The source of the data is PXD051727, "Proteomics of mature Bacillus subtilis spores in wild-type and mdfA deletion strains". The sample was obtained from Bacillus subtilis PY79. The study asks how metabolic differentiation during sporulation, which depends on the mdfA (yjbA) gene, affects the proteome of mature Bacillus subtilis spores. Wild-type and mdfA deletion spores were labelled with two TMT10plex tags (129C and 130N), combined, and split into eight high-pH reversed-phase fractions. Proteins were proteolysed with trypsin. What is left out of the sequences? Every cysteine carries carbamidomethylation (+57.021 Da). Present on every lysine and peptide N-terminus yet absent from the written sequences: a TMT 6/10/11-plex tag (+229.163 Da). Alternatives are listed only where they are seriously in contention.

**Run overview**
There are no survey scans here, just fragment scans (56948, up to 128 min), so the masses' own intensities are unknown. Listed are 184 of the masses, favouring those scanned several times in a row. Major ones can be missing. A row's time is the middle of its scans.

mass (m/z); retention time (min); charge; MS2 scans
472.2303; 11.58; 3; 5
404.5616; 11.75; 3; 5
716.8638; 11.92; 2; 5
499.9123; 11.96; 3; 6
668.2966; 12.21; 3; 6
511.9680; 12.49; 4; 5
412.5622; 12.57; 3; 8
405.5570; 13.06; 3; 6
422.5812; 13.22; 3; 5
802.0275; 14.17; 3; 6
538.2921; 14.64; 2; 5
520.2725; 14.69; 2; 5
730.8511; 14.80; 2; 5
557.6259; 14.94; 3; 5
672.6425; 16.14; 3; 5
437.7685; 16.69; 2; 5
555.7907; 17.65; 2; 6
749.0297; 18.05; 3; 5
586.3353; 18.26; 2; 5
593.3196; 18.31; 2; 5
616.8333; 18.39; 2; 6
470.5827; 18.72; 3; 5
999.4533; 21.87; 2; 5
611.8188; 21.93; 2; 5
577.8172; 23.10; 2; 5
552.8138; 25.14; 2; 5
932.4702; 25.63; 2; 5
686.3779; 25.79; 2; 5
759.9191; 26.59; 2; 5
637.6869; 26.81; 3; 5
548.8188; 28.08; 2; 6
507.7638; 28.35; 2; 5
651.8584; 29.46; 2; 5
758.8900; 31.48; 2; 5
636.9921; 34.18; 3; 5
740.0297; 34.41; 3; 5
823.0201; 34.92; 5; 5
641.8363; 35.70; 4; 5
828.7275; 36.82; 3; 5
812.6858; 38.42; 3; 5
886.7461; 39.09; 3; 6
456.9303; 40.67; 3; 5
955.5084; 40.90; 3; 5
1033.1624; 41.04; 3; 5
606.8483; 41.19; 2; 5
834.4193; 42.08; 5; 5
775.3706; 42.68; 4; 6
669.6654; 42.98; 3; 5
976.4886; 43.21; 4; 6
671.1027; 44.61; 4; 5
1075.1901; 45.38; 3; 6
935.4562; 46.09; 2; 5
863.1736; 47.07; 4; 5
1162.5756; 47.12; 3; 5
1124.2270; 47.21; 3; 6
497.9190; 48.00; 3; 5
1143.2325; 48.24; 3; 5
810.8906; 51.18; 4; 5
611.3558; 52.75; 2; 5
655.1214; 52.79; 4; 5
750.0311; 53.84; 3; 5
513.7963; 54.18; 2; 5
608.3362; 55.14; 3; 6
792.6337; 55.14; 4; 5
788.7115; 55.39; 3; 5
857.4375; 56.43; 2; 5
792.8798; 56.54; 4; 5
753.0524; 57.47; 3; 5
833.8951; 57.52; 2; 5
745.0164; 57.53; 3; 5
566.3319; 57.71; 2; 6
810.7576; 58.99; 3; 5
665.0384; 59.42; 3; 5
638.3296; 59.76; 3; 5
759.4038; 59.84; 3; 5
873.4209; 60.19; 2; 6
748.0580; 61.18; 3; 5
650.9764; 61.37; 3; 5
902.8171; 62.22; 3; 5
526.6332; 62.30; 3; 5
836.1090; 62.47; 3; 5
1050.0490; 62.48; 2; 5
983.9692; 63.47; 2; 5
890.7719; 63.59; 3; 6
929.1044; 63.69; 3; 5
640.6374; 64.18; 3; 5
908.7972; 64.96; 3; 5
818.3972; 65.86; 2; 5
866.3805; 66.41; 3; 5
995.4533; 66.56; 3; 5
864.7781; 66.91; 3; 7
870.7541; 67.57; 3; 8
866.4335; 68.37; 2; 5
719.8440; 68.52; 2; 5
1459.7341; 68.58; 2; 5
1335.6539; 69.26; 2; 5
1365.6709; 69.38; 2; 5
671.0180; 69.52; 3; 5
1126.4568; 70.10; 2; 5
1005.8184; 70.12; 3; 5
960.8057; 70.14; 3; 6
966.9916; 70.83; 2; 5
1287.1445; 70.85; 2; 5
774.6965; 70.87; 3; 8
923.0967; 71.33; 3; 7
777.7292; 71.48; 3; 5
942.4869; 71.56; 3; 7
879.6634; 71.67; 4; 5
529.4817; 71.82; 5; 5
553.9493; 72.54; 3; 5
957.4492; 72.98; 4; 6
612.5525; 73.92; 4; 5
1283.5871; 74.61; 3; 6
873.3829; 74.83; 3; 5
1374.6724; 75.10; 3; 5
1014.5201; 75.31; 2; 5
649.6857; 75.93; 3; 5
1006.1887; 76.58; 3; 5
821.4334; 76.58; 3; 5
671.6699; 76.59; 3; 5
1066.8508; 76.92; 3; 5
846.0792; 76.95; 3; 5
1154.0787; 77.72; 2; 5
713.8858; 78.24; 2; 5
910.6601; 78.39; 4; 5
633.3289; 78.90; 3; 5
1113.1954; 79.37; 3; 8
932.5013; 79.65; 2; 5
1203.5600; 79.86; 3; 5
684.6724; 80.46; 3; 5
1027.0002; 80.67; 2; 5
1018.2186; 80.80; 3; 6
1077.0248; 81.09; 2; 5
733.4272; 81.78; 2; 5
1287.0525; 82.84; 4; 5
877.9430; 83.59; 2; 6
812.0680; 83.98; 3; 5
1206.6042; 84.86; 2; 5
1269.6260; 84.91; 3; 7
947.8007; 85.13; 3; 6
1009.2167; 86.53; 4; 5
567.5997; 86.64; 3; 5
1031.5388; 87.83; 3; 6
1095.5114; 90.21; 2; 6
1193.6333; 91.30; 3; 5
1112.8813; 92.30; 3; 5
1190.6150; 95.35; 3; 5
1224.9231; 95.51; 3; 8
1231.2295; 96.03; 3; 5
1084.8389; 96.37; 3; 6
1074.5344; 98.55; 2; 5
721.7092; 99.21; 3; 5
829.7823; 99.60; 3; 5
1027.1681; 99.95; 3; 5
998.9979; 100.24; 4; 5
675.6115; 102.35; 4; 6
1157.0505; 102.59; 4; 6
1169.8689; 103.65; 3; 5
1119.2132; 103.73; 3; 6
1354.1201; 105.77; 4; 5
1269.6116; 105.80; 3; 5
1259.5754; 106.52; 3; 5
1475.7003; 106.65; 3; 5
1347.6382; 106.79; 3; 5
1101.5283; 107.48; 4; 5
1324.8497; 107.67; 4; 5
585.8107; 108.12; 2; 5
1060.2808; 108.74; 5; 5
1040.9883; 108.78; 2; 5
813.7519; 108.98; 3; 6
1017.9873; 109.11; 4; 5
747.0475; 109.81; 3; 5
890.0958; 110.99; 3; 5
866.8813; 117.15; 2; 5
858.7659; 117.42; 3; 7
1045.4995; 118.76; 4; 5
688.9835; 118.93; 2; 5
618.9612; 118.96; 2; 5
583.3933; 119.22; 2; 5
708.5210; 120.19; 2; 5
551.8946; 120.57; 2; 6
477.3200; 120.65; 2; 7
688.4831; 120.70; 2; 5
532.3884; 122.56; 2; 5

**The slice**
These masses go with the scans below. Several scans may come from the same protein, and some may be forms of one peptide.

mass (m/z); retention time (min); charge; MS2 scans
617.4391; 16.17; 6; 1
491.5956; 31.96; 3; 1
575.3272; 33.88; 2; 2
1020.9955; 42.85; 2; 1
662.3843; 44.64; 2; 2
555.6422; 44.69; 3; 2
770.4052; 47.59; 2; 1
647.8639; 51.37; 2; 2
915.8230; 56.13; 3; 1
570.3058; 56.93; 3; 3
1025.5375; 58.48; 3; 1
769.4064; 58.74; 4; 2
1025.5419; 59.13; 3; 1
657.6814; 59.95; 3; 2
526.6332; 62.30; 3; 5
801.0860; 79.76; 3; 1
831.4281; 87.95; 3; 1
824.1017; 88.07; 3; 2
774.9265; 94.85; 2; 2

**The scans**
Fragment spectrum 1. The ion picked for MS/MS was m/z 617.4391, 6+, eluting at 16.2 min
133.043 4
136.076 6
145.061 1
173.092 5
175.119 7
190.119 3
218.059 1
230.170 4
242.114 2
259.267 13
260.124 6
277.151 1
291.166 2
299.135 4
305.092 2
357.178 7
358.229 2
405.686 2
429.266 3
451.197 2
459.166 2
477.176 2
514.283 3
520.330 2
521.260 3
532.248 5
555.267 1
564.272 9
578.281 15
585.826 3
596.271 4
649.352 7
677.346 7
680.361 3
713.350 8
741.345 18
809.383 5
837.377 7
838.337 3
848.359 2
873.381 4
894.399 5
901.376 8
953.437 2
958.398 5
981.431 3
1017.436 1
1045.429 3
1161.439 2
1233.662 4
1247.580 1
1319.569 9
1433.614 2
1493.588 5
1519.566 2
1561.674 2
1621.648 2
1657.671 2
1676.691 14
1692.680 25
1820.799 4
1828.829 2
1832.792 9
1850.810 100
Annotation: none
Assignment: none found

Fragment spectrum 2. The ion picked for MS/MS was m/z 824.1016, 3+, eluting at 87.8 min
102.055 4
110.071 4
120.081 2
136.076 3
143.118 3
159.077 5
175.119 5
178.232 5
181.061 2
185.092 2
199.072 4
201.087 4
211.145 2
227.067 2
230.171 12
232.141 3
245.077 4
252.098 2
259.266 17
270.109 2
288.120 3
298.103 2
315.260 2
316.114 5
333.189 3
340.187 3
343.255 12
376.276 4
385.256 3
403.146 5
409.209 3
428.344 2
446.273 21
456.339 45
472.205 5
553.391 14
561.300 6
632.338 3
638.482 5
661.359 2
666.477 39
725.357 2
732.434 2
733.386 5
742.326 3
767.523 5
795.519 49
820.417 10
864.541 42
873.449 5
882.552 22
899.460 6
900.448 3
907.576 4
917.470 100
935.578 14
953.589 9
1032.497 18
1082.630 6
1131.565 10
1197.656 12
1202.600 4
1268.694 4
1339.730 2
Annotation: E immonium = 102.055 | internal SA = 159.077 | y1 = 175.119 | internal PS = 185.092 | internal AE = 201.087 | internal LP = 211.145 | internal ED-H2O = 227.067 | tag ion = 230.171 | y2 = 232.141 | internal ED = 245.077 | internal ESA-H2O = 270.109 | internal ESA = 288.120 | internal AED-H2O = 298.103 | a1 = 315.260 | internal AED = 316.114 | y3 = 333.189 | internal PLE = 340.187 | b1 = 343.255 | internal SAED = 403.146 | a2 = 428.344 | y4 = 446.273 | b2 = 456.339 | internal PSTAD = 472.205 | b3 = 553.391 | y5 = 561.300 | y6 = 632.338 | a4 = 638.482 | b4 = 666.477 | y7 = 733.386 | a5 = 767.523 | b5 = 795.519 | y8 = 820.417 | b6-H2O = 864.541 | b6 = 882.552 | y9-H2O = 899.460 | y9-NH3 = 900.448 | y9 = 917.470 | b7-H2O = 935.578 | b7 = 953.589 | y10 = 1032.497 | b8 = 1082.630 | y11 = 1131.565 | b9 = 1197.656 | y12 = 1202.600 | b10 = 1268.694 | b11 = 1339.730
Assignment: LLPLESAEDAAVDPSTADLTGR (prob. 99%)

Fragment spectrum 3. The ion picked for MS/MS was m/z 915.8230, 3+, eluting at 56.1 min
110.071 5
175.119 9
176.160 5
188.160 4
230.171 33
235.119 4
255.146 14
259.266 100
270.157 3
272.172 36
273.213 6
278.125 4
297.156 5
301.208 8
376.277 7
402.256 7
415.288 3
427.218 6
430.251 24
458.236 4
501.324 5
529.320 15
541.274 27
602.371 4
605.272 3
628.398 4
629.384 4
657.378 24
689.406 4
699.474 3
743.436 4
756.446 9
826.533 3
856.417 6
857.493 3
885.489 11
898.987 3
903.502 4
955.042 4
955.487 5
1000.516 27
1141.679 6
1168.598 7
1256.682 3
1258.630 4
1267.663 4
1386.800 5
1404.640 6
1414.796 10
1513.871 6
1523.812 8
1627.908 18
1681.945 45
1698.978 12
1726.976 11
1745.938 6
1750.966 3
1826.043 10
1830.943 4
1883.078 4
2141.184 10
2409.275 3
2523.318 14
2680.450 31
Annotation: y1 = 175.119 | tag ion = 230.171 | y2-NH3 = 255.146 | y2 = 272.172 | a1 = 273.213 | b1 = 301.208 | a2 = 402.256 | internal GK = 415.288 | b2 = 430.251 | y4 = 458.236 | a3 = 501.324 | b3 = 529.320 | y5-CH4SO = 541.274 | y5 = 605.272 | internal GKVN = 628.398 | a4 = 629.384 | b4 = 657.378 | b5 = 756.446 | y8-CH4SO = 856.417 | a6 = 857.493 | b6 = 885.489 | b14-H2O^2+ = 955.042 | y9-CH4SO = 955.487 | b7 = 1000.516 | y11-CH4SO = 1168.598 | y12-CH4SO = 1267.663 | a9 = 1386.800 | b9 = 1414.796 | b10 = 1513.871 | b11 = 1627.908 | y14-CH4SO = 1681.945 | a12 = 1698.978 | b12 = 1726.976 | y14 = 1745.938 | b13 = 1826.043 | b16 = 2141.184
Assignment: AEVQVEN[+0.9840]GKVNVVTVDM[+15.9949]GEPR (prob. 99%)

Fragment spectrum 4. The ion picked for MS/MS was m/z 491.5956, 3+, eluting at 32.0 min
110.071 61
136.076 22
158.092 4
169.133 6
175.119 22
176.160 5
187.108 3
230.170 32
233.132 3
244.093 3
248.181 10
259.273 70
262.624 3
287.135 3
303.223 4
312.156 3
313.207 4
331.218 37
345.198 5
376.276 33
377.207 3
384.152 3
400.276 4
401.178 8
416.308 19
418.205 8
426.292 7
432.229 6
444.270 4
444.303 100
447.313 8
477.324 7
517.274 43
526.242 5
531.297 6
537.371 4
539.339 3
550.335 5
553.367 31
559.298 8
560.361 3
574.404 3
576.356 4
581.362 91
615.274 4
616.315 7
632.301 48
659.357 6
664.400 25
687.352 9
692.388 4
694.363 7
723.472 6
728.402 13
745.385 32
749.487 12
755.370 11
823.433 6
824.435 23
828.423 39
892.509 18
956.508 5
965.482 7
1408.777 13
Annotation: H immonium = 110.071 | y1-NH3 = 158.092 | y1 = 175.119 | tag ion = 230.170 | internal NE = 244.093 | y2-NH3 = 287.135 | a1 = 303.223 | b1 = 331.218 | y3-NH3 = 401.178 | a2 = 416.308 | y3 = 418.205 | b2-H2O = 426.292 | b2 = 444.303 | y4 = 517.274 | a3 = 553.367 | b3 = 581.362 | y5-NH3 = 615.274 | y5 = 632.301 | b4-CH4SO = 664.400 | b4 = 728.402 | y6 = 745.385 | y7-CH4SO = 828.423 | b6-CH4SO = 892.509 | b6 = 956.508 | y8-CH4SO = 965.482
Assignment: TIHM[+15.9949]IDVNER (prob. 99%)

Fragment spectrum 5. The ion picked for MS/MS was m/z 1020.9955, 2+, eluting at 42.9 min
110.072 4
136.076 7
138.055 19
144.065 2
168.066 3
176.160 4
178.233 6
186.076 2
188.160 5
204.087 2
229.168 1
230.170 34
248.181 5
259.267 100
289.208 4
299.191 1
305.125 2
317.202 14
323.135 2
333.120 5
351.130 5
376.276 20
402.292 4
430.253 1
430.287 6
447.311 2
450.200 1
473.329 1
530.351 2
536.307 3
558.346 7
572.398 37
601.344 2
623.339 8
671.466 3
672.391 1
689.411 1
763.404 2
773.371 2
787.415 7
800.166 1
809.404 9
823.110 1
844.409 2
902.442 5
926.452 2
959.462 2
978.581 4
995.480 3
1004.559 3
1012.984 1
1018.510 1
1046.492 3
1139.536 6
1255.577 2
Annotation: tag ion = 230.170 | a1 = 289.208 | b1 = 317.202 | y1 = 376.276 | a2 = 402.292 | b2 = 430.287 | a3 = 530.351 | y2 = 536.307 | b3 = 558.346 | y3 = 623.339 | b4 = 672.391 | b5 = 787.415 | y5 = 809.404 | b6 = 902.442 | b7 = 959.462 | y6 = 995.480 | b8 = 1046.492 | y8 = 1139.536
Assignment: SIQNDDGSWGESCK (prob. 90%)

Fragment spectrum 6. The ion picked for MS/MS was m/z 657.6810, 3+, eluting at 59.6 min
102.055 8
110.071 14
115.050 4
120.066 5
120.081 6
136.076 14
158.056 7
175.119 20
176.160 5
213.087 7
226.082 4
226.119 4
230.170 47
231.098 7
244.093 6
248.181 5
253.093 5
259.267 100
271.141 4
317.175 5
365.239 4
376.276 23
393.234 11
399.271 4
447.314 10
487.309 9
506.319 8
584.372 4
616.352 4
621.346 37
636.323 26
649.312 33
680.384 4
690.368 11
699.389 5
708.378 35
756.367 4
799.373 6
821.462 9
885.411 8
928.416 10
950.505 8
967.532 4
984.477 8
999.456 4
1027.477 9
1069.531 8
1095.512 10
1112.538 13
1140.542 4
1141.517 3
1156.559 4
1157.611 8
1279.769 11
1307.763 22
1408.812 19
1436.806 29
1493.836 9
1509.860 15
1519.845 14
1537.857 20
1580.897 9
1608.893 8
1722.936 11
Annotation: y1-H2O = 102.055 | y1 = 120.066 | Y immonium = 136.076 | tag ion = 230.170 | y2-H2O = 231.098 | a1 = 365.239 | b1 = 393.234 | b2 = 506.319 | internal EKE = 616.352 | b3 = 621.346 | a4 = 680.384 | b4-H2O = 690.368 | b4 = 708.378 | b5 = 821.462 | b6 = 950.505 | a7 = 1279.769 | b7 = 1307.763 | a8 = 1408.812 | b8 = 1436.806 | a9 = 1509.860 | b9-H2O = 1519.845 | b9 = 1537.857 | a10 = 1580.897 | b10 = 1608.893 | b11 = 1722.936
Assignment: YLDSIEKETANET (prob. 99%)

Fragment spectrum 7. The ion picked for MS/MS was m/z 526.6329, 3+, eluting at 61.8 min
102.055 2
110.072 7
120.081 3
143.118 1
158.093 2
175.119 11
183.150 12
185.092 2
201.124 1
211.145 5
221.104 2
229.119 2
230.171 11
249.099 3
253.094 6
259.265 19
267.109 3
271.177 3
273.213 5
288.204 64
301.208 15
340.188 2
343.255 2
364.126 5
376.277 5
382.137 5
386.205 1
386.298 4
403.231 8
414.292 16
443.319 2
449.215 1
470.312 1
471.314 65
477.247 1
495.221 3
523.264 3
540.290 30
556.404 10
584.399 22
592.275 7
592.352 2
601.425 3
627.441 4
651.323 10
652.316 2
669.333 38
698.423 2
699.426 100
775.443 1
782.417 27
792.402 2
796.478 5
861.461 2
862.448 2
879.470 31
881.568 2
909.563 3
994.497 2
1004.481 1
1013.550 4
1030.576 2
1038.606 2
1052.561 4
Annotation: E immonium = 102.055 | H immonium = 110.072 | y1-NH3 = 158.093 | y1 = 175.119 | internal PL-CO = 183.150 | internal ID-CO = 201.124 | internal PL = 211.145 | internal ID = 229.119 | tag ion = 230.171 | internal EH-H2O = 249.099 | internal HD = 253.094 | internal EH = 267.109 | y2-NH3 = 271.177 | a1 = 273.213 | y2 = 288.204 | b1 = 301.208 | internal PLE = 340.188 | internal EHD-H2O = 364.126 | internal EHD = 382.137 | y3-NH3 = 386.205 | a2 = 386.298 | y3 = 403.231 | b2 = 414.292 | a3 = 443.319 | b3 = 471.314 | internal PLEH = 477.247 | internal LEHD = 495.221 | y4-NH3 = 523.264 | y4 = 540.290 | a4 = 556.404 | b4 = 584.399 | internal PLEHD = 592.275 | y5-H2O = 651.323 | y5 = 669.333 | b5 = 699.426 | y6 = 782.417 | b6 = 796.478 | y7-H2O = 861.461 | y7-NH3 = 862.448 | y7 = 879.470 | a7 = 881.568 | b7 = 909.563 | y8 = 994.497 | b8 = 1038.606
Assignment: ALGIDPLEHDIR (prob. 99%)

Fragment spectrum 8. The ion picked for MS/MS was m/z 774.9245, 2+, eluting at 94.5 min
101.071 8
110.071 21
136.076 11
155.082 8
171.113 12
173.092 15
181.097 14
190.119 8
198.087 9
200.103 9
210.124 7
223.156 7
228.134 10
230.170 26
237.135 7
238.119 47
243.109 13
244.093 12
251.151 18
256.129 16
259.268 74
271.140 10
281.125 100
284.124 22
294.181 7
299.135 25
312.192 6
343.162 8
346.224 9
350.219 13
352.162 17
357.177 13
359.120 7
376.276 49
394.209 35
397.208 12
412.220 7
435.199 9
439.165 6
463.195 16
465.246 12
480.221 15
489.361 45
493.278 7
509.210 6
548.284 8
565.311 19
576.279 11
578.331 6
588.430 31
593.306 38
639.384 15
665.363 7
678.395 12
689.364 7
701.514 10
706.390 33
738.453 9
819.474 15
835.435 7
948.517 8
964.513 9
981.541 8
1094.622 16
Annotation: none
Assignment: no reliable match

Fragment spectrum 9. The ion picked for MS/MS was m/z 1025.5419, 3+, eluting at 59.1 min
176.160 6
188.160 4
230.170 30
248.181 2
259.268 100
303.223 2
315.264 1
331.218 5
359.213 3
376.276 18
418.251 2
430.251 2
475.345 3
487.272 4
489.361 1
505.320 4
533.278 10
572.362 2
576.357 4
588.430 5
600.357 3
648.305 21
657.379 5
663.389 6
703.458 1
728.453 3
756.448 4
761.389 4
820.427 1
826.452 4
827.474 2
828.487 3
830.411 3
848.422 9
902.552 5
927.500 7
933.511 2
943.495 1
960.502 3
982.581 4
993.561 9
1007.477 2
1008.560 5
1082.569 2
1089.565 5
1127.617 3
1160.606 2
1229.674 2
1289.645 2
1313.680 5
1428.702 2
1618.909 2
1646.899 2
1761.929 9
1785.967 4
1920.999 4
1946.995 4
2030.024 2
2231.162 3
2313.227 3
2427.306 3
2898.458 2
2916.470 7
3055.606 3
Annotation: tag ion = 230.170 | a1 = 303.223 | b1 = 331.218 | y1 = 376.276 | b2 = 418.251 | y2 = 505.320 | b3 = 533.278 | y3 = 576.357 | b4 = 648.305 | y4 = 663.389 | b5 = 761.389 | a6 = 820.427 | y5 = 826.452 | b6-H2O = 830.411 | b6 = 848.422 | y6 = 927.500 | b7-H2O = 943.495 | y7-H2O = 1008.560 | b8 = 1089.565 | y8 = 1127.617 | b9 = 1160.606 | b10 = 1289.645 | y10 = 1313.680 | y11 = 1428.702 | a11 = 1618.909 | b11 = 1646.899 | b12 = 1761.929 | y12 = 1785.967 | b17-H2O = 2231.162 | y18 = 2427.306
Assignment: TSDDISIQAEKDGETVTYSAEK (prob. 99%)

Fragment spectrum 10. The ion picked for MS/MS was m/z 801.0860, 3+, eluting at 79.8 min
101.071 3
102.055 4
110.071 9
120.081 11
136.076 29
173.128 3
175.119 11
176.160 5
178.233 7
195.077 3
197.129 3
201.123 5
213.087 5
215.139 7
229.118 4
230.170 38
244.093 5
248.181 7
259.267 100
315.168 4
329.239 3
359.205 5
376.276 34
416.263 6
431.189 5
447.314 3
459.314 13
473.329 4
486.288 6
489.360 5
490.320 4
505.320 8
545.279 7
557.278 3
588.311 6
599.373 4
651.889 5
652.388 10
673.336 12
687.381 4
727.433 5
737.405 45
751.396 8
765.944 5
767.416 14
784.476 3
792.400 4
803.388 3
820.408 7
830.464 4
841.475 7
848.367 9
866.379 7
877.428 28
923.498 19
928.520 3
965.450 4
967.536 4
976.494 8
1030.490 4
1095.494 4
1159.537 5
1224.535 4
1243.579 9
Annotation: Q immonium = 101.071 | E immonium = 102.055 | F immonium = 120.081 | tag ion = 230.170 | internal AGVS = 315.168 | y1 = 376.276 | y2 = 505.320 | b3 = 545.279 | y3 = 652.388 | b4 = 673.336 | y4 = 767.416 | b5 = 820.408 | b6 = 877.428 | y6 = 967.536 | b7 = 976.494
Assignment: EADQFGVETAGVSLN[+0.9840]FEK isolated at M+1 (prob. 90%)

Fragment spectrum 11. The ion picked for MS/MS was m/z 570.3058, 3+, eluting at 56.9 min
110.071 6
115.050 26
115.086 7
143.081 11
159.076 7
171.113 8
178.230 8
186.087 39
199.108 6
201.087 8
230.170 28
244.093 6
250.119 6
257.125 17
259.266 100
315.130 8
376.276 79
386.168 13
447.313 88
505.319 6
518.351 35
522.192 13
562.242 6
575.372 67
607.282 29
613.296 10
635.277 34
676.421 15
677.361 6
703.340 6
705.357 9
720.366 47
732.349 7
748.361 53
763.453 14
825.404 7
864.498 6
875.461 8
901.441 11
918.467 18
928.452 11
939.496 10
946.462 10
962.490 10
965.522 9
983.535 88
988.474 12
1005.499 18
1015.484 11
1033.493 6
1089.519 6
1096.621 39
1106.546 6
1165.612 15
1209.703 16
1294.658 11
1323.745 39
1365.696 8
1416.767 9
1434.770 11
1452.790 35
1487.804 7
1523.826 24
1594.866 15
Annotation: none
Assignment: no confident match

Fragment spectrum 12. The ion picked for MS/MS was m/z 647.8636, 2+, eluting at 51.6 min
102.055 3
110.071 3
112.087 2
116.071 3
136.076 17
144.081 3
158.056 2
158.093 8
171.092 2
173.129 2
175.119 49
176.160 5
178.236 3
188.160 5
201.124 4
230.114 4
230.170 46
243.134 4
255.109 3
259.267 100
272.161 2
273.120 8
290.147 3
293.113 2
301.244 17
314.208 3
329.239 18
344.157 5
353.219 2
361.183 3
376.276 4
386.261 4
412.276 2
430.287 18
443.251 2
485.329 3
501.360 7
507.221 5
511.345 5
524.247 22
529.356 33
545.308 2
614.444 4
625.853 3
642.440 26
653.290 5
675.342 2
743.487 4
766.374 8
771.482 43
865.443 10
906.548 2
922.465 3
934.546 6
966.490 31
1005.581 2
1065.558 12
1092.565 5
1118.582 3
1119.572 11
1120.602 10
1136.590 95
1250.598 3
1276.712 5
Annotation: E immonium = 102.055 | R-NH3 immonium = 112.087 | Y immonium = 136.076 | y1-NH3 = 158.093 | internal TV-CO = 173.129 | y1 = 175.119 | internal TV = 201.124 | tag ion = 230.170 | internal IE = 243.134 | y2-NH3 = 273.120 | y2 = 290.147 | internal EY = 293.113 | a1 = 301.244 | internal TVI = 314.208 | b1 = 329.239 | y3-NH3 = 344.157 | y3 = 361.183 | b2-H2O = 412.276 | b2 = 430.287 | internal TVIE = 443.251 | a3 = 501.360 | y4-NH3 = 507.221 | b3-H2O = 511.345 | y4 = 524.247 | b3 = 529.356 | a4 = 614.444 | b4 = 642.440 | y5 = 653.290 | a5 = 743.487 | y6 = 766.374 | b5 = 771.482 | y7 = 865.443 | a6 = 906.548 | b6 = 934.546 | y8 = 966.490 | b7 = 1005.581 | b8 = 1120.602
Assignment: VTVIEYADR (prob. 99%)

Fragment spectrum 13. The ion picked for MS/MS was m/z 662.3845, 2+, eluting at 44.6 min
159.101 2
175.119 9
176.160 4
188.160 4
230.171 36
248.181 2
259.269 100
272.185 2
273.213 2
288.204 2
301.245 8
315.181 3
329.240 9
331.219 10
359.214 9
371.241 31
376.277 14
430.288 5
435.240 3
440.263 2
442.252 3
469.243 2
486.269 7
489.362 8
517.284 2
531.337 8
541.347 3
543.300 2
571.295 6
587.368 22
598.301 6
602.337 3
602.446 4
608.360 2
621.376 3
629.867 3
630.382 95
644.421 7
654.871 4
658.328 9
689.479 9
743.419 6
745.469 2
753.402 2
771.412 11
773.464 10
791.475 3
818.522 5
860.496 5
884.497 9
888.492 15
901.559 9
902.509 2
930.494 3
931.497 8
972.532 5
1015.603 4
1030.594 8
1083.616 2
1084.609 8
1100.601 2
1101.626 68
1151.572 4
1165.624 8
Annotation: tag ion = 230.171 | a1 = 331.219 | b1 = 359.214 | y1 = 376.277 | b2-CH4SO = 442.252 | y2 = 489.362 | b3-CH4SO = 571.295 | y3 = 602.446 | p-CH4SO^2+ = 630.382 | b4-CH4SO = 658.328 | y4 = 689.479 | b5-CH4SO = 771.412 | y5 = 818.522 | b6-CH4SO = 884.497 | y6-CH4SO = 901.559
Assignment: EM[+15.9949]ESLLK (prob. 90%)

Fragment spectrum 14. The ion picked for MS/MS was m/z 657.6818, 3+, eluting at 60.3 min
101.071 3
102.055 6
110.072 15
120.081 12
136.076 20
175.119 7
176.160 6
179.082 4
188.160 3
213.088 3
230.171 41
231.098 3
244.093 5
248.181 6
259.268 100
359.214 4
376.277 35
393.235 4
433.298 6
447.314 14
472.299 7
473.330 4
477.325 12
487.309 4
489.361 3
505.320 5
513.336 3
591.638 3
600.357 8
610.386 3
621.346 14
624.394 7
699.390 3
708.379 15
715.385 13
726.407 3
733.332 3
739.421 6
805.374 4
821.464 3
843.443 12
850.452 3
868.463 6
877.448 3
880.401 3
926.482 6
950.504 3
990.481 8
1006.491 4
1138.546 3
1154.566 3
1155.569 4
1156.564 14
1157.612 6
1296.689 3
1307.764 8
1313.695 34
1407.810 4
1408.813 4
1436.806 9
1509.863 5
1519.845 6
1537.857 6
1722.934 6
The same precursor as scan 6. Shared peaks include that scan's b3, b4, b5, b6, b7, b8, b9 and b11.
Annotation: y1-H2O = 102.055 | Y immonium = 136.076 | tag ion = 230.171 | y2-H2O = 231.098 | b1 = 393.235 | b3 = 621.346 | b4 = 708.379 | b5 = 821.464 | b6 = 950.504 | b7 = 1307.764 | a8 = 1408.813 | b8 = 1436.806 | a9 = 1509.863 | b9-H2O = 1519.845 | b9 = 1537.857 | b11 = 1722.934
Assignment: YLDSIEKETANET (prob. 99%)

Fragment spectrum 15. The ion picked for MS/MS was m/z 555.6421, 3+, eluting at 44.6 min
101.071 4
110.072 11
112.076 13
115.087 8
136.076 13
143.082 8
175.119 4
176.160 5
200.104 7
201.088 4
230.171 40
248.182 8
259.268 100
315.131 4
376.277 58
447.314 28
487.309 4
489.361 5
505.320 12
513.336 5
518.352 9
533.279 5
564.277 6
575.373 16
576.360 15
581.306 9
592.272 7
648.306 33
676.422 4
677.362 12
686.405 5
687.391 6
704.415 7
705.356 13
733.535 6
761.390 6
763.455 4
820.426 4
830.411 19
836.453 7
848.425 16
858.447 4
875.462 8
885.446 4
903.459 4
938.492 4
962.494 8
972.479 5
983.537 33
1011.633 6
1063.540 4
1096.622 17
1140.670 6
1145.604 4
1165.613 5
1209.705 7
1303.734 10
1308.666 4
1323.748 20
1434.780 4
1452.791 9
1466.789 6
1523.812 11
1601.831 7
Relative to scan 9, this peptide measures about 1409.70 Da lighter. Recurring here: that scan's b3, b4, b5, b6, y1, y2 and y3.
Annotation: Q immonium = 101.071 | tag ion = 230.171 | y1 = 376.277 | y2-H2O = 487.309 | y2 = 505.320 | b3 = 533.279 | y3 = 576.360 | b4 = 648.306 | y4-H2O = 686.405 | y4-NH3 = 687.391 | y4 = 704.415 | b5 = 761.390 | a6 = 820.426 | b6-H2O = 830.411 | b6 = 848.425
Assignment: TSDDISIQAEK (prob. 99%)

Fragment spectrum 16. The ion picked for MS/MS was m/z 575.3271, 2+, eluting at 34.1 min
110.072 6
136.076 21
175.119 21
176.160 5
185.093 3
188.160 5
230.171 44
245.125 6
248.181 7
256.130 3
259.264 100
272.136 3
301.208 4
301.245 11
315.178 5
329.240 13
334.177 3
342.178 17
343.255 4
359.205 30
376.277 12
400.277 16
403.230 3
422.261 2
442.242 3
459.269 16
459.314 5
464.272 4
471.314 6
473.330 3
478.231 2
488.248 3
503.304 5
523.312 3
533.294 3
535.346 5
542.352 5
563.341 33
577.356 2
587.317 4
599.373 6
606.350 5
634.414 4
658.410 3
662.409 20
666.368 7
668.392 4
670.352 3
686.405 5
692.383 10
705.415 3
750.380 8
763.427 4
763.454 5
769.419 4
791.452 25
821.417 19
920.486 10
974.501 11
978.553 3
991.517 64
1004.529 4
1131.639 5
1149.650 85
Annotation: Y immonium = 136.076 | y1 = 175.119 | tag ion = 230.171 | y2-NH3 = 245.125 | a1 = 301.245 | b1 = 329.240 | internal AYV = 334.177 | y3-NH3 = 342.178 | y3 = 359.205 | b2 = 400.277 | y4 = 488.248 | a3 = 535.346 | b3 = 563.341 | y5 = 587.317 | a4 = 634.414 | b4 = 662.409 | y6 = 750.380 | a5 = 763.454 | b5 = 791.452 | y7 = 821.417 | p = 1149.650
Assignment: VAYVEPSR (prob. 99%)

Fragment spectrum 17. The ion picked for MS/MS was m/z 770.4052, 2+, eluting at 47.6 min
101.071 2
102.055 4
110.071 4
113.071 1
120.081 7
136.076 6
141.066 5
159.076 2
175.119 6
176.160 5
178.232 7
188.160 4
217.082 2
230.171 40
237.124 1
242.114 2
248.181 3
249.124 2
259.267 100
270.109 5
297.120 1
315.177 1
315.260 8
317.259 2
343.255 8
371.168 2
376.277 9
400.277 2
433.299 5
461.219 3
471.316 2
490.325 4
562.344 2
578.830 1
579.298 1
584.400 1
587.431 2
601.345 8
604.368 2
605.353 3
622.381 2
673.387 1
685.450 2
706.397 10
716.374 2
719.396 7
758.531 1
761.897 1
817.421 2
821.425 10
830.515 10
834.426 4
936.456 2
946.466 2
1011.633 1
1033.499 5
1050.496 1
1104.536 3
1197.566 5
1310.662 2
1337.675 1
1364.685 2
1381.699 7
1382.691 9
Annotation: E immonium = 102.055 | F immonium = 120.081 | tag ion = 230.171 | a1 = 315.260 | b1 = 343.255 | y1 = 376.277 | y2 = 433.299 | b2 = 490.325 | y3 = 562.344 | b3 = 604.368 | y5 = 706.397 | b4 = 719.396 | p-NH3^2+ = 761.897 | y6 = 821.425 | b5 = 834.426 | y7 = 936.456 | y8 = 1050.496 | y9 = 1197.566
Assignment: IFNN[+0.9840]DGSEGK (prob. 95%)

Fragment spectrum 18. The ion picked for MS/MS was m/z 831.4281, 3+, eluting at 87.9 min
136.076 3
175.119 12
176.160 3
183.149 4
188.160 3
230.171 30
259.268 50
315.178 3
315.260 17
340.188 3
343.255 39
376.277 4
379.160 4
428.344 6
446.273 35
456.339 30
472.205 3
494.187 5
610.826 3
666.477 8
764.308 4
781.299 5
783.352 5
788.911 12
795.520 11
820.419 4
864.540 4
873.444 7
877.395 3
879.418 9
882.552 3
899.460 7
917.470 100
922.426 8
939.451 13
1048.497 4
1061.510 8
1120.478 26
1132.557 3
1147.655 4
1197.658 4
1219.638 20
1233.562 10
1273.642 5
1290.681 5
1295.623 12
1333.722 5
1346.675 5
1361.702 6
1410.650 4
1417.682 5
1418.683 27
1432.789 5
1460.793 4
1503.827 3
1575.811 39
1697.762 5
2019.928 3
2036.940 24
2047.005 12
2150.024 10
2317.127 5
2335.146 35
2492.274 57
Against scan 2, the neutral mass is about 21.98 Da heavier. Shared peaks include that scan's b2, b4, b5, b6, y1, y4, y8 and y9. Moved by the same mass: scan 2's b9 to 1219.638, b10 to 1290.681.
Annotation: y1 = 175.119 | tag ion = 230.171 | y3-H2O = 315.178 | a1 = 315.260 | internal PLE = 340.188 | b1 = 343.255 | internal D[+21.9819]AAV = 379.160 | a2 = 428.344 | y4 = 446.273 | b2 = 456.339 | internal PSTAD = 472.205 | b4 = 666.477 | b5 = 795.520 | y8 = 820.419 | b6-H2O = 864.540 | b6 = 882.552 | y9-H2O = 899.460 | y9 = 917.470 | b9 = 1219.638 | y13 = 1273.642 | b10 = 1290.681 | y14 = 1410.650 | a12 = 1432.789 | b12 = 1460.793 | b13 = 1575.811 | y17 = 1697.762 | y20-NH3 = 2019.928 | y20 = 2036.940 | b18 = 2047.005 | y21 = 2150.024 | p = 2492.274
Assignment: LLPLESAEDAAVDPSTADLTGR with a sodium ion in place of a proton (+21.982 Da) (unlocalised) (prob. 90%)

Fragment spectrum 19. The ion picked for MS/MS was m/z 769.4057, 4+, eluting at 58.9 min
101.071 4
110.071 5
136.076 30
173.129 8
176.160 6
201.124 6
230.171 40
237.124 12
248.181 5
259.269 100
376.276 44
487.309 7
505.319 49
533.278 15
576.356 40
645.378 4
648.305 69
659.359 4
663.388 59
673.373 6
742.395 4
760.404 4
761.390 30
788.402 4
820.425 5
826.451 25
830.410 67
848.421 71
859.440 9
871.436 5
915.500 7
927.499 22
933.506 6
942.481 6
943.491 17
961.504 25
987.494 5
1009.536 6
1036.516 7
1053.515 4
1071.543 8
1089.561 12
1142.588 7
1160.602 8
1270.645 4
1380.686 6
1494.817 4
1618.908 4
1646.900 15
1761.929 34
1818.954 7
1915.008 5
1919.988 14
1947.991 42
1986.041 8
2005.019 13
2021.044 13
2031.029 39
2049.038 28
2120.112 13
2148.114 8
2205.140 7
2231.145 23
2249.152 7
Same neutral mass as scan 9, at another charge and at about the same time. The peaks in common include scan 9's b11, b12, y1, y2, y3, y4, y5 and y6.
Annotation: Q immonium = 101.071 | Y immonium = 136.076 | internal IS-CO = 173.129 | internal IS = 201.124 | tag ion = 230.171 | y1 = 376.276 | y2-H2O = 487.309 | y2 = 505.319 | b3 = 533.278 | y3 = 576.356 | y4-H2O = 645.378 | b4 = 648.305 | internal EKDG = 659.359 | y4 = 663.388 | internal AEKD = 673.373 | b5 = 761.390 | a6 = 820.425 | y5 = 826.451 | b6-H2O = 830.410 | b6 = 848.421 | y6 = 927.499 | a7 = 933.506 | b7-H2O = 943.491 | b7 = 961.504 | y7-NH3 = 1009.536 | b8 = 1089.561 | b9-H2O = 1142.588 | b9 = 1160.602 | a11 = 1618.908 | b11 = 1646.900 | b12 = 1761.929 | b13 = 1818.954 | y13 = 1915.008 | a14 = 1919.988 | b14 = 1947.991 | y14 = 1986.041 | a15 = 2021.044 | b15-H2O = 2031.029 | b15 = 2049.038 | a16 = 2120.112 | b16 = 2148.114 | b17-H2O = 2231.145 | b17 = 2249.152
Assignment: TSDDISIQAEKDGETVTYSAEK (prob. 99%)

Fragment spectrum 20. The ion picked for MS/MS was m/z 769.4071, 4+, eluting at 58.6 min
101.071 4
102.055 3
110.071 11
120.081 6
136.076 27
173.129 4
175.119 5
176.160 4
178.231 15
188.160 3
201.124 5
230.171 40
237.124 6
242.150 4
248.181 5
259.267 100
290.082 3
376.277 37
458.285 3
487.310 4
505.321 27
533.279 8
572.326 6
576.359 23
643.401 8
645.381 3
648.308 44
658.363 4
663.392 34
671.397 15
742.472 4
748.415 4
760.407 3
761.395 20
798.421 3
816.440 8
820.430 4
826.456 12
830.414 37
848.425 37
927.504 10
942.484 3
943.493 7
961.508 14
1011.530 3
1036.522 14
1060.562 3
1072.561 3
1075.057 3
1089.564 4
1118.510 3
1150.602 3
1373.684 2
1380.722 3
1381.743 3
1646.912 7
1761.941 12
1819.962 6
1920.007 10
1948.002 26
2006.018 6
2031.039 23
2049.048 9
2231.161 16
The same neutral mass as scan 9, in a different charge state. Recurring here: that scan's b11, b12, y1, y2, y3, y4, y5 and y6.
Annotation: Q immonium = 101.071 | E immonium = 102.055 | Y immonium = 136.076 | internal IS-CO = 173.129 | internal IS = 201.124 | tag ion = 230.171 | internal IQ = 242.150 | y1 = 376.277 | y2-H2O = 487.310 | y2 = 505.321 | b3 = 533.279 | y3 = 576.359 | y4-H2O = 645.381 | b4 = 648.308 | y4 = 663.392 | b5 = 761.395 | a6 = 820.430 | y5 = 826.456 | b6-H2O = 830.414 | b6 = 848.425 | y6 = 927.504 | b7-H2O = 943.493 | b7 = 961.508 | b8 = 1089.564 | b11 = 1646.912 | b12 = 1761.941 | a14 = 1920.007 | b14 = 1948.002 | b15-H2O = 2031.039 | b15 = 2049.048 | b17-H2O = 2231.161
Assignment: TSDDISIQAEKDGETVTYSAEK (prob. 99%)

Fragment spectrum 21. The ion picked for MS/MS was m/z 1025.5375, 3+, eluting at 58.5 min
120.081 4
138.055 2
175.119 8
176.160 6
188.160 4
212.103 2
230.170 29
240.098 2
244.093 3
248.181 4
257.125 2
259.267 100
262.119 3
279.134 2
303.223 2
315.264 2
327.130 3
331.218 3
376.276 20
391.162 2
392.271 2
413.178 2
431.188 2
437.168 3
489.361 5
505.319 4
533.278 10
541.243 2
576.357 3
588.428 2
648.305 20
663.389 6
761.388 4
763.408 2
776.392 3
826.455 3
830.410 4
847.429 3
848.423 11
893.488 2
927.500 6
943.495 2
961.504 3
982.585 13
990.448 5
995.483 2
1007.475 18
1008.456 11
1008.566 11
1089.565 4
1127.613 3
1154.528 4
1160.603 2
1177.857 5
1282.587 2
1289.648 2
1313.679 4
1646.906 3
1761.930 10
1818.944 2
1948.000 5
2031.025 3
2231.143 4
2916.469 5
Same neutral mass as scan 19, at another charge and at about the same time. Recurring here: that scan's b13, b14, y1, y2, y3, y4, y5 and y6.
Annotation: tag ion = 230.170 | a1 = 303.223 | b1 = 331.218 | y1 = 376.276 | y2 = 505.319 | b3 = 533.278 | y3 = 576.357 | b4 = 648.305 | y4 = 663.389 | b5 = 761.388 | y5 = 826.455 | b6-H2O = 830.410 | b6 = 848.423 | y12^2+ = 893.488 | y6 = 927.500 | b7-H2O = 943.495 | b7 = 961.504 | y7-H2O = 1008.566 | b8 = 1089.565 | y8 = 1127.613 | b9 = 1160.603 | b10 = 1289.648 | y10 = 1313.679 | b11 = 1646.906 | b12 = 1761.930 | b13 = 1818.944 | b14 = 1948.000 | b15-H2O = 2031.025 | b17-H2O = 2231.143
Assignment: TSDDISIQAEKDGETVTYSAEK (prob. 99%)

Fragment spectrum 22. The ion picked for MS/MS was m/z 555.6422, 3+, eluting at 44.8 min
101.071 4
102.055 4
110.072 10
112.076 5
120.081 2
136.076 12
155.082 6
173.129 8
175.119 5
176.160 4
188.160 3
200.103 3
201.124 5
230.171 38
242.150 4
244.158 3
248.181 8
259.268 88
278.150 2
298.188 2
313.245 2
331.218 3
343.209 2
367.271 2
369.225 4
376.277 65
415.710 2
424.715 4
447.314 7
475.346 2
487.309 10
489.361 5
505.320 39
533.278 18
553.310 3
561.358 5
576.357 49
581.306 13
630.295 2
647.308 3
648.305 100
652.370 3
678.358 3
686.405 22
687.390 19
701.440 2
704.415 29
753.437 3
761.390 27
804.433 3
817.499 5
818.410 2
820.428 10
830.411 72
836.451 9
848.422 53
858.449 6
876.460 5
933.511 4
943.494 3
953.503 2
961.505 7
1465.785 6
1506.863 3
Same precursor as scan 15 and at about the same time. Recurring here: that scan's b3, b4, b5, b6, y1, y2, y3 and y4.
Annotation: Q immonium = 101.071 | E immonium = 102.055 | internal IS-CO = 173.129 | internal QA = 200.103 | internal IS = 201.124 | tag ion = 230.171 | internal IQ = 242.150 | y2-H2O^2+ = 244.158 | b1 = 331.218 | y1 = 376.277 | y2-H2O = 487.309 | y2 = 505.320 | b3 = 533.278 | y3 = 576.357 | b4-H2O = 630.295 | b4 = 648.305 | y4-H2O = 686.405 | y4-NH3 = 687.390 | y4 = 704.415 | b5 = 761.390 | y5 = 817.499 | a6 = 820.428 | b6-H2O = 830.411 | b6 = 848.422 | a7 = 933.511 | b7-H2O = 943.494 | b7 = 961.505
Assignment: TSDDISIQAEK (prob. 99%)

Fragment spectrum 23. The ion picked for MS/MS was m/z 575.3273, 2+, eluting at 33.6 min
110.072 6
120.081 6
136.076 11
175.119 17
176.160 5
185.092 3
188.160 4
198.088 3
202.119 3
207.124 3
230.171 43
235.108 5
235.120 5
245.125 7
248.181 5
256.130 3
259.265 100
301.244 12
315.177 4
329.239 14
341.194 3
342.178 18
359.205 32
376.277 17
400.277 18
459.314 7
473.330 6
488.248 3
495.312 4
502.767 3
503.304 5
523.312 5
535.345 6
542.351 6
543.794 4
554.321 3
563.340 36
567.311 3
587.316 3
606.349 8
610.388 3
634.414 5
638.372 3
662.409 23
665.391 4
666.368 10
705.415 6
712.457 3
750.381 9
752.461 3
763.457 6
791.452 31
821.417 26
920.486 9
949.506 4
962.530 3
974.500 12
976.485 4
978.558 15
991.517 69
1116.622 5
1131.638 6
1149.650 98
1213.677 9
Same precursor as scan 16. The peaks in common include scan 16's b4, b5, y1, y3, y4, y5, y6 and y7.
Annotation: Y immonium = 136.076 | y1 = 175.119 | tag ion = 230.171 | y2-NH3 = 245.125 | a1 = 301.244 | b1 = 329.239 | y3-H2O = 341.194 | y3-NH3 = 342.178 | y3 = 359.205 | b2 = 400.277 | y4 = 488.248 | a3 = 535.345 | b3 = 563.340 | y5 = 587.316 | a4 = 634.414 | b4 = 662.409 | y6 = 750.381 | a5 = 763.457 | b5 = 791.452 | y7 = 821.417 | p = 1149.650
Assignment: VAYVEPSR (prob. 99%)

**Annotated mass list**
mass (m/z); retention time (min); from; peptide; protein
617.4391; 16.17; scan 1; unlabelled; -
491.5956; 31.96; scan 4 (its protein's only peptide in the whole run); TIHM[+15.9949]IDVNER; ybxB (rests on one peptide)
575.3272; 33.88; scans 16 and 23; VAYVEPSR; glyQ
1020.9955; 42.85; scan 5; SIQNDDGSWGESCK; sqhC
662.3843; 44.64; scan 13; EM[+15.9949]ESLLK; bfmBC
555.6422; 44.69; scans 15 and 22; TSDDISIQAEK; bfmBC
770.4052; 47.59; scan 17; IFNN[+0.9840]DGSEGK; dapF
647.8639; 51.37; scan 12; VTVIEYADR; bfmBC
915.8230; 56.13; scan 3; AEVQVEN[+0.9840]GKVNVVTVDM[+15.9949]GEPR; dapF
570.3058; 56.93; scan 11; unlabelled; -
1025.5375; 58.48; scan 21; TSDDISIQAEKDGETVTYSAEK; bfmBC
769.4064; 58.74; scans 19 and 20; TSDDISIQAEKDGETVTYSAEK; bfmBC
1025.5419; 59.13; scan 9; TSDDISIQAEKDGETVTYSAEK; bfmBC
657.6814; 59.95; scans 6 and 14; YLDSIEKETANET; sqhC
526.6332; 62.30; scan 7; ALGIDPLEHDIR; glyQ
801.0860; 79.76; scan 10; EADQFGVETAGVSLN[+0.9840]FEK isolated at M+1; bfmBC
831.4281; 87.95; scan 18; LLPLESAEDAAVDPSTADLTGR plus a sodium ion in place of a proton (+21.982 Da), site not determined; sqhC
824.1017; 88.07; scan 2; LLPLESAEDAAVDPSTADLTGR; sqhC
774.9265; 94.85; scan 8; unlabelled; -

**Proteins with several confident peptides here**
- Scans 2, 5, 6, 14 and 18: 3 peptides of Sporulenol synthase (sqhC, Q796C3). These scans cover residues 426-447, 522-535 and 620-632 of its 632 residues.
- Scans 3 and 17: 2 peptides of Diaminopimelate epimerase (dapF, O32114). These scans cover residues 65-74 and 109-129 of its 284 residues.
- Scans 7, 16 and 23: 2 peptides of Glycine--tRNA ligase alpha subunit (glyQ, P54380). These scans cover residues 50-57 and 98-109 of its 295 residues.
- Scans 9, 10, 12, 13, 15, 19, 20, 21 and 22: 5 peptides of Dihydrolipoyl dehydrogenase (bfmBC, P54533). These scans cover residues 65-82, 207-215, 227-233 and 253-274 of its 474 residues.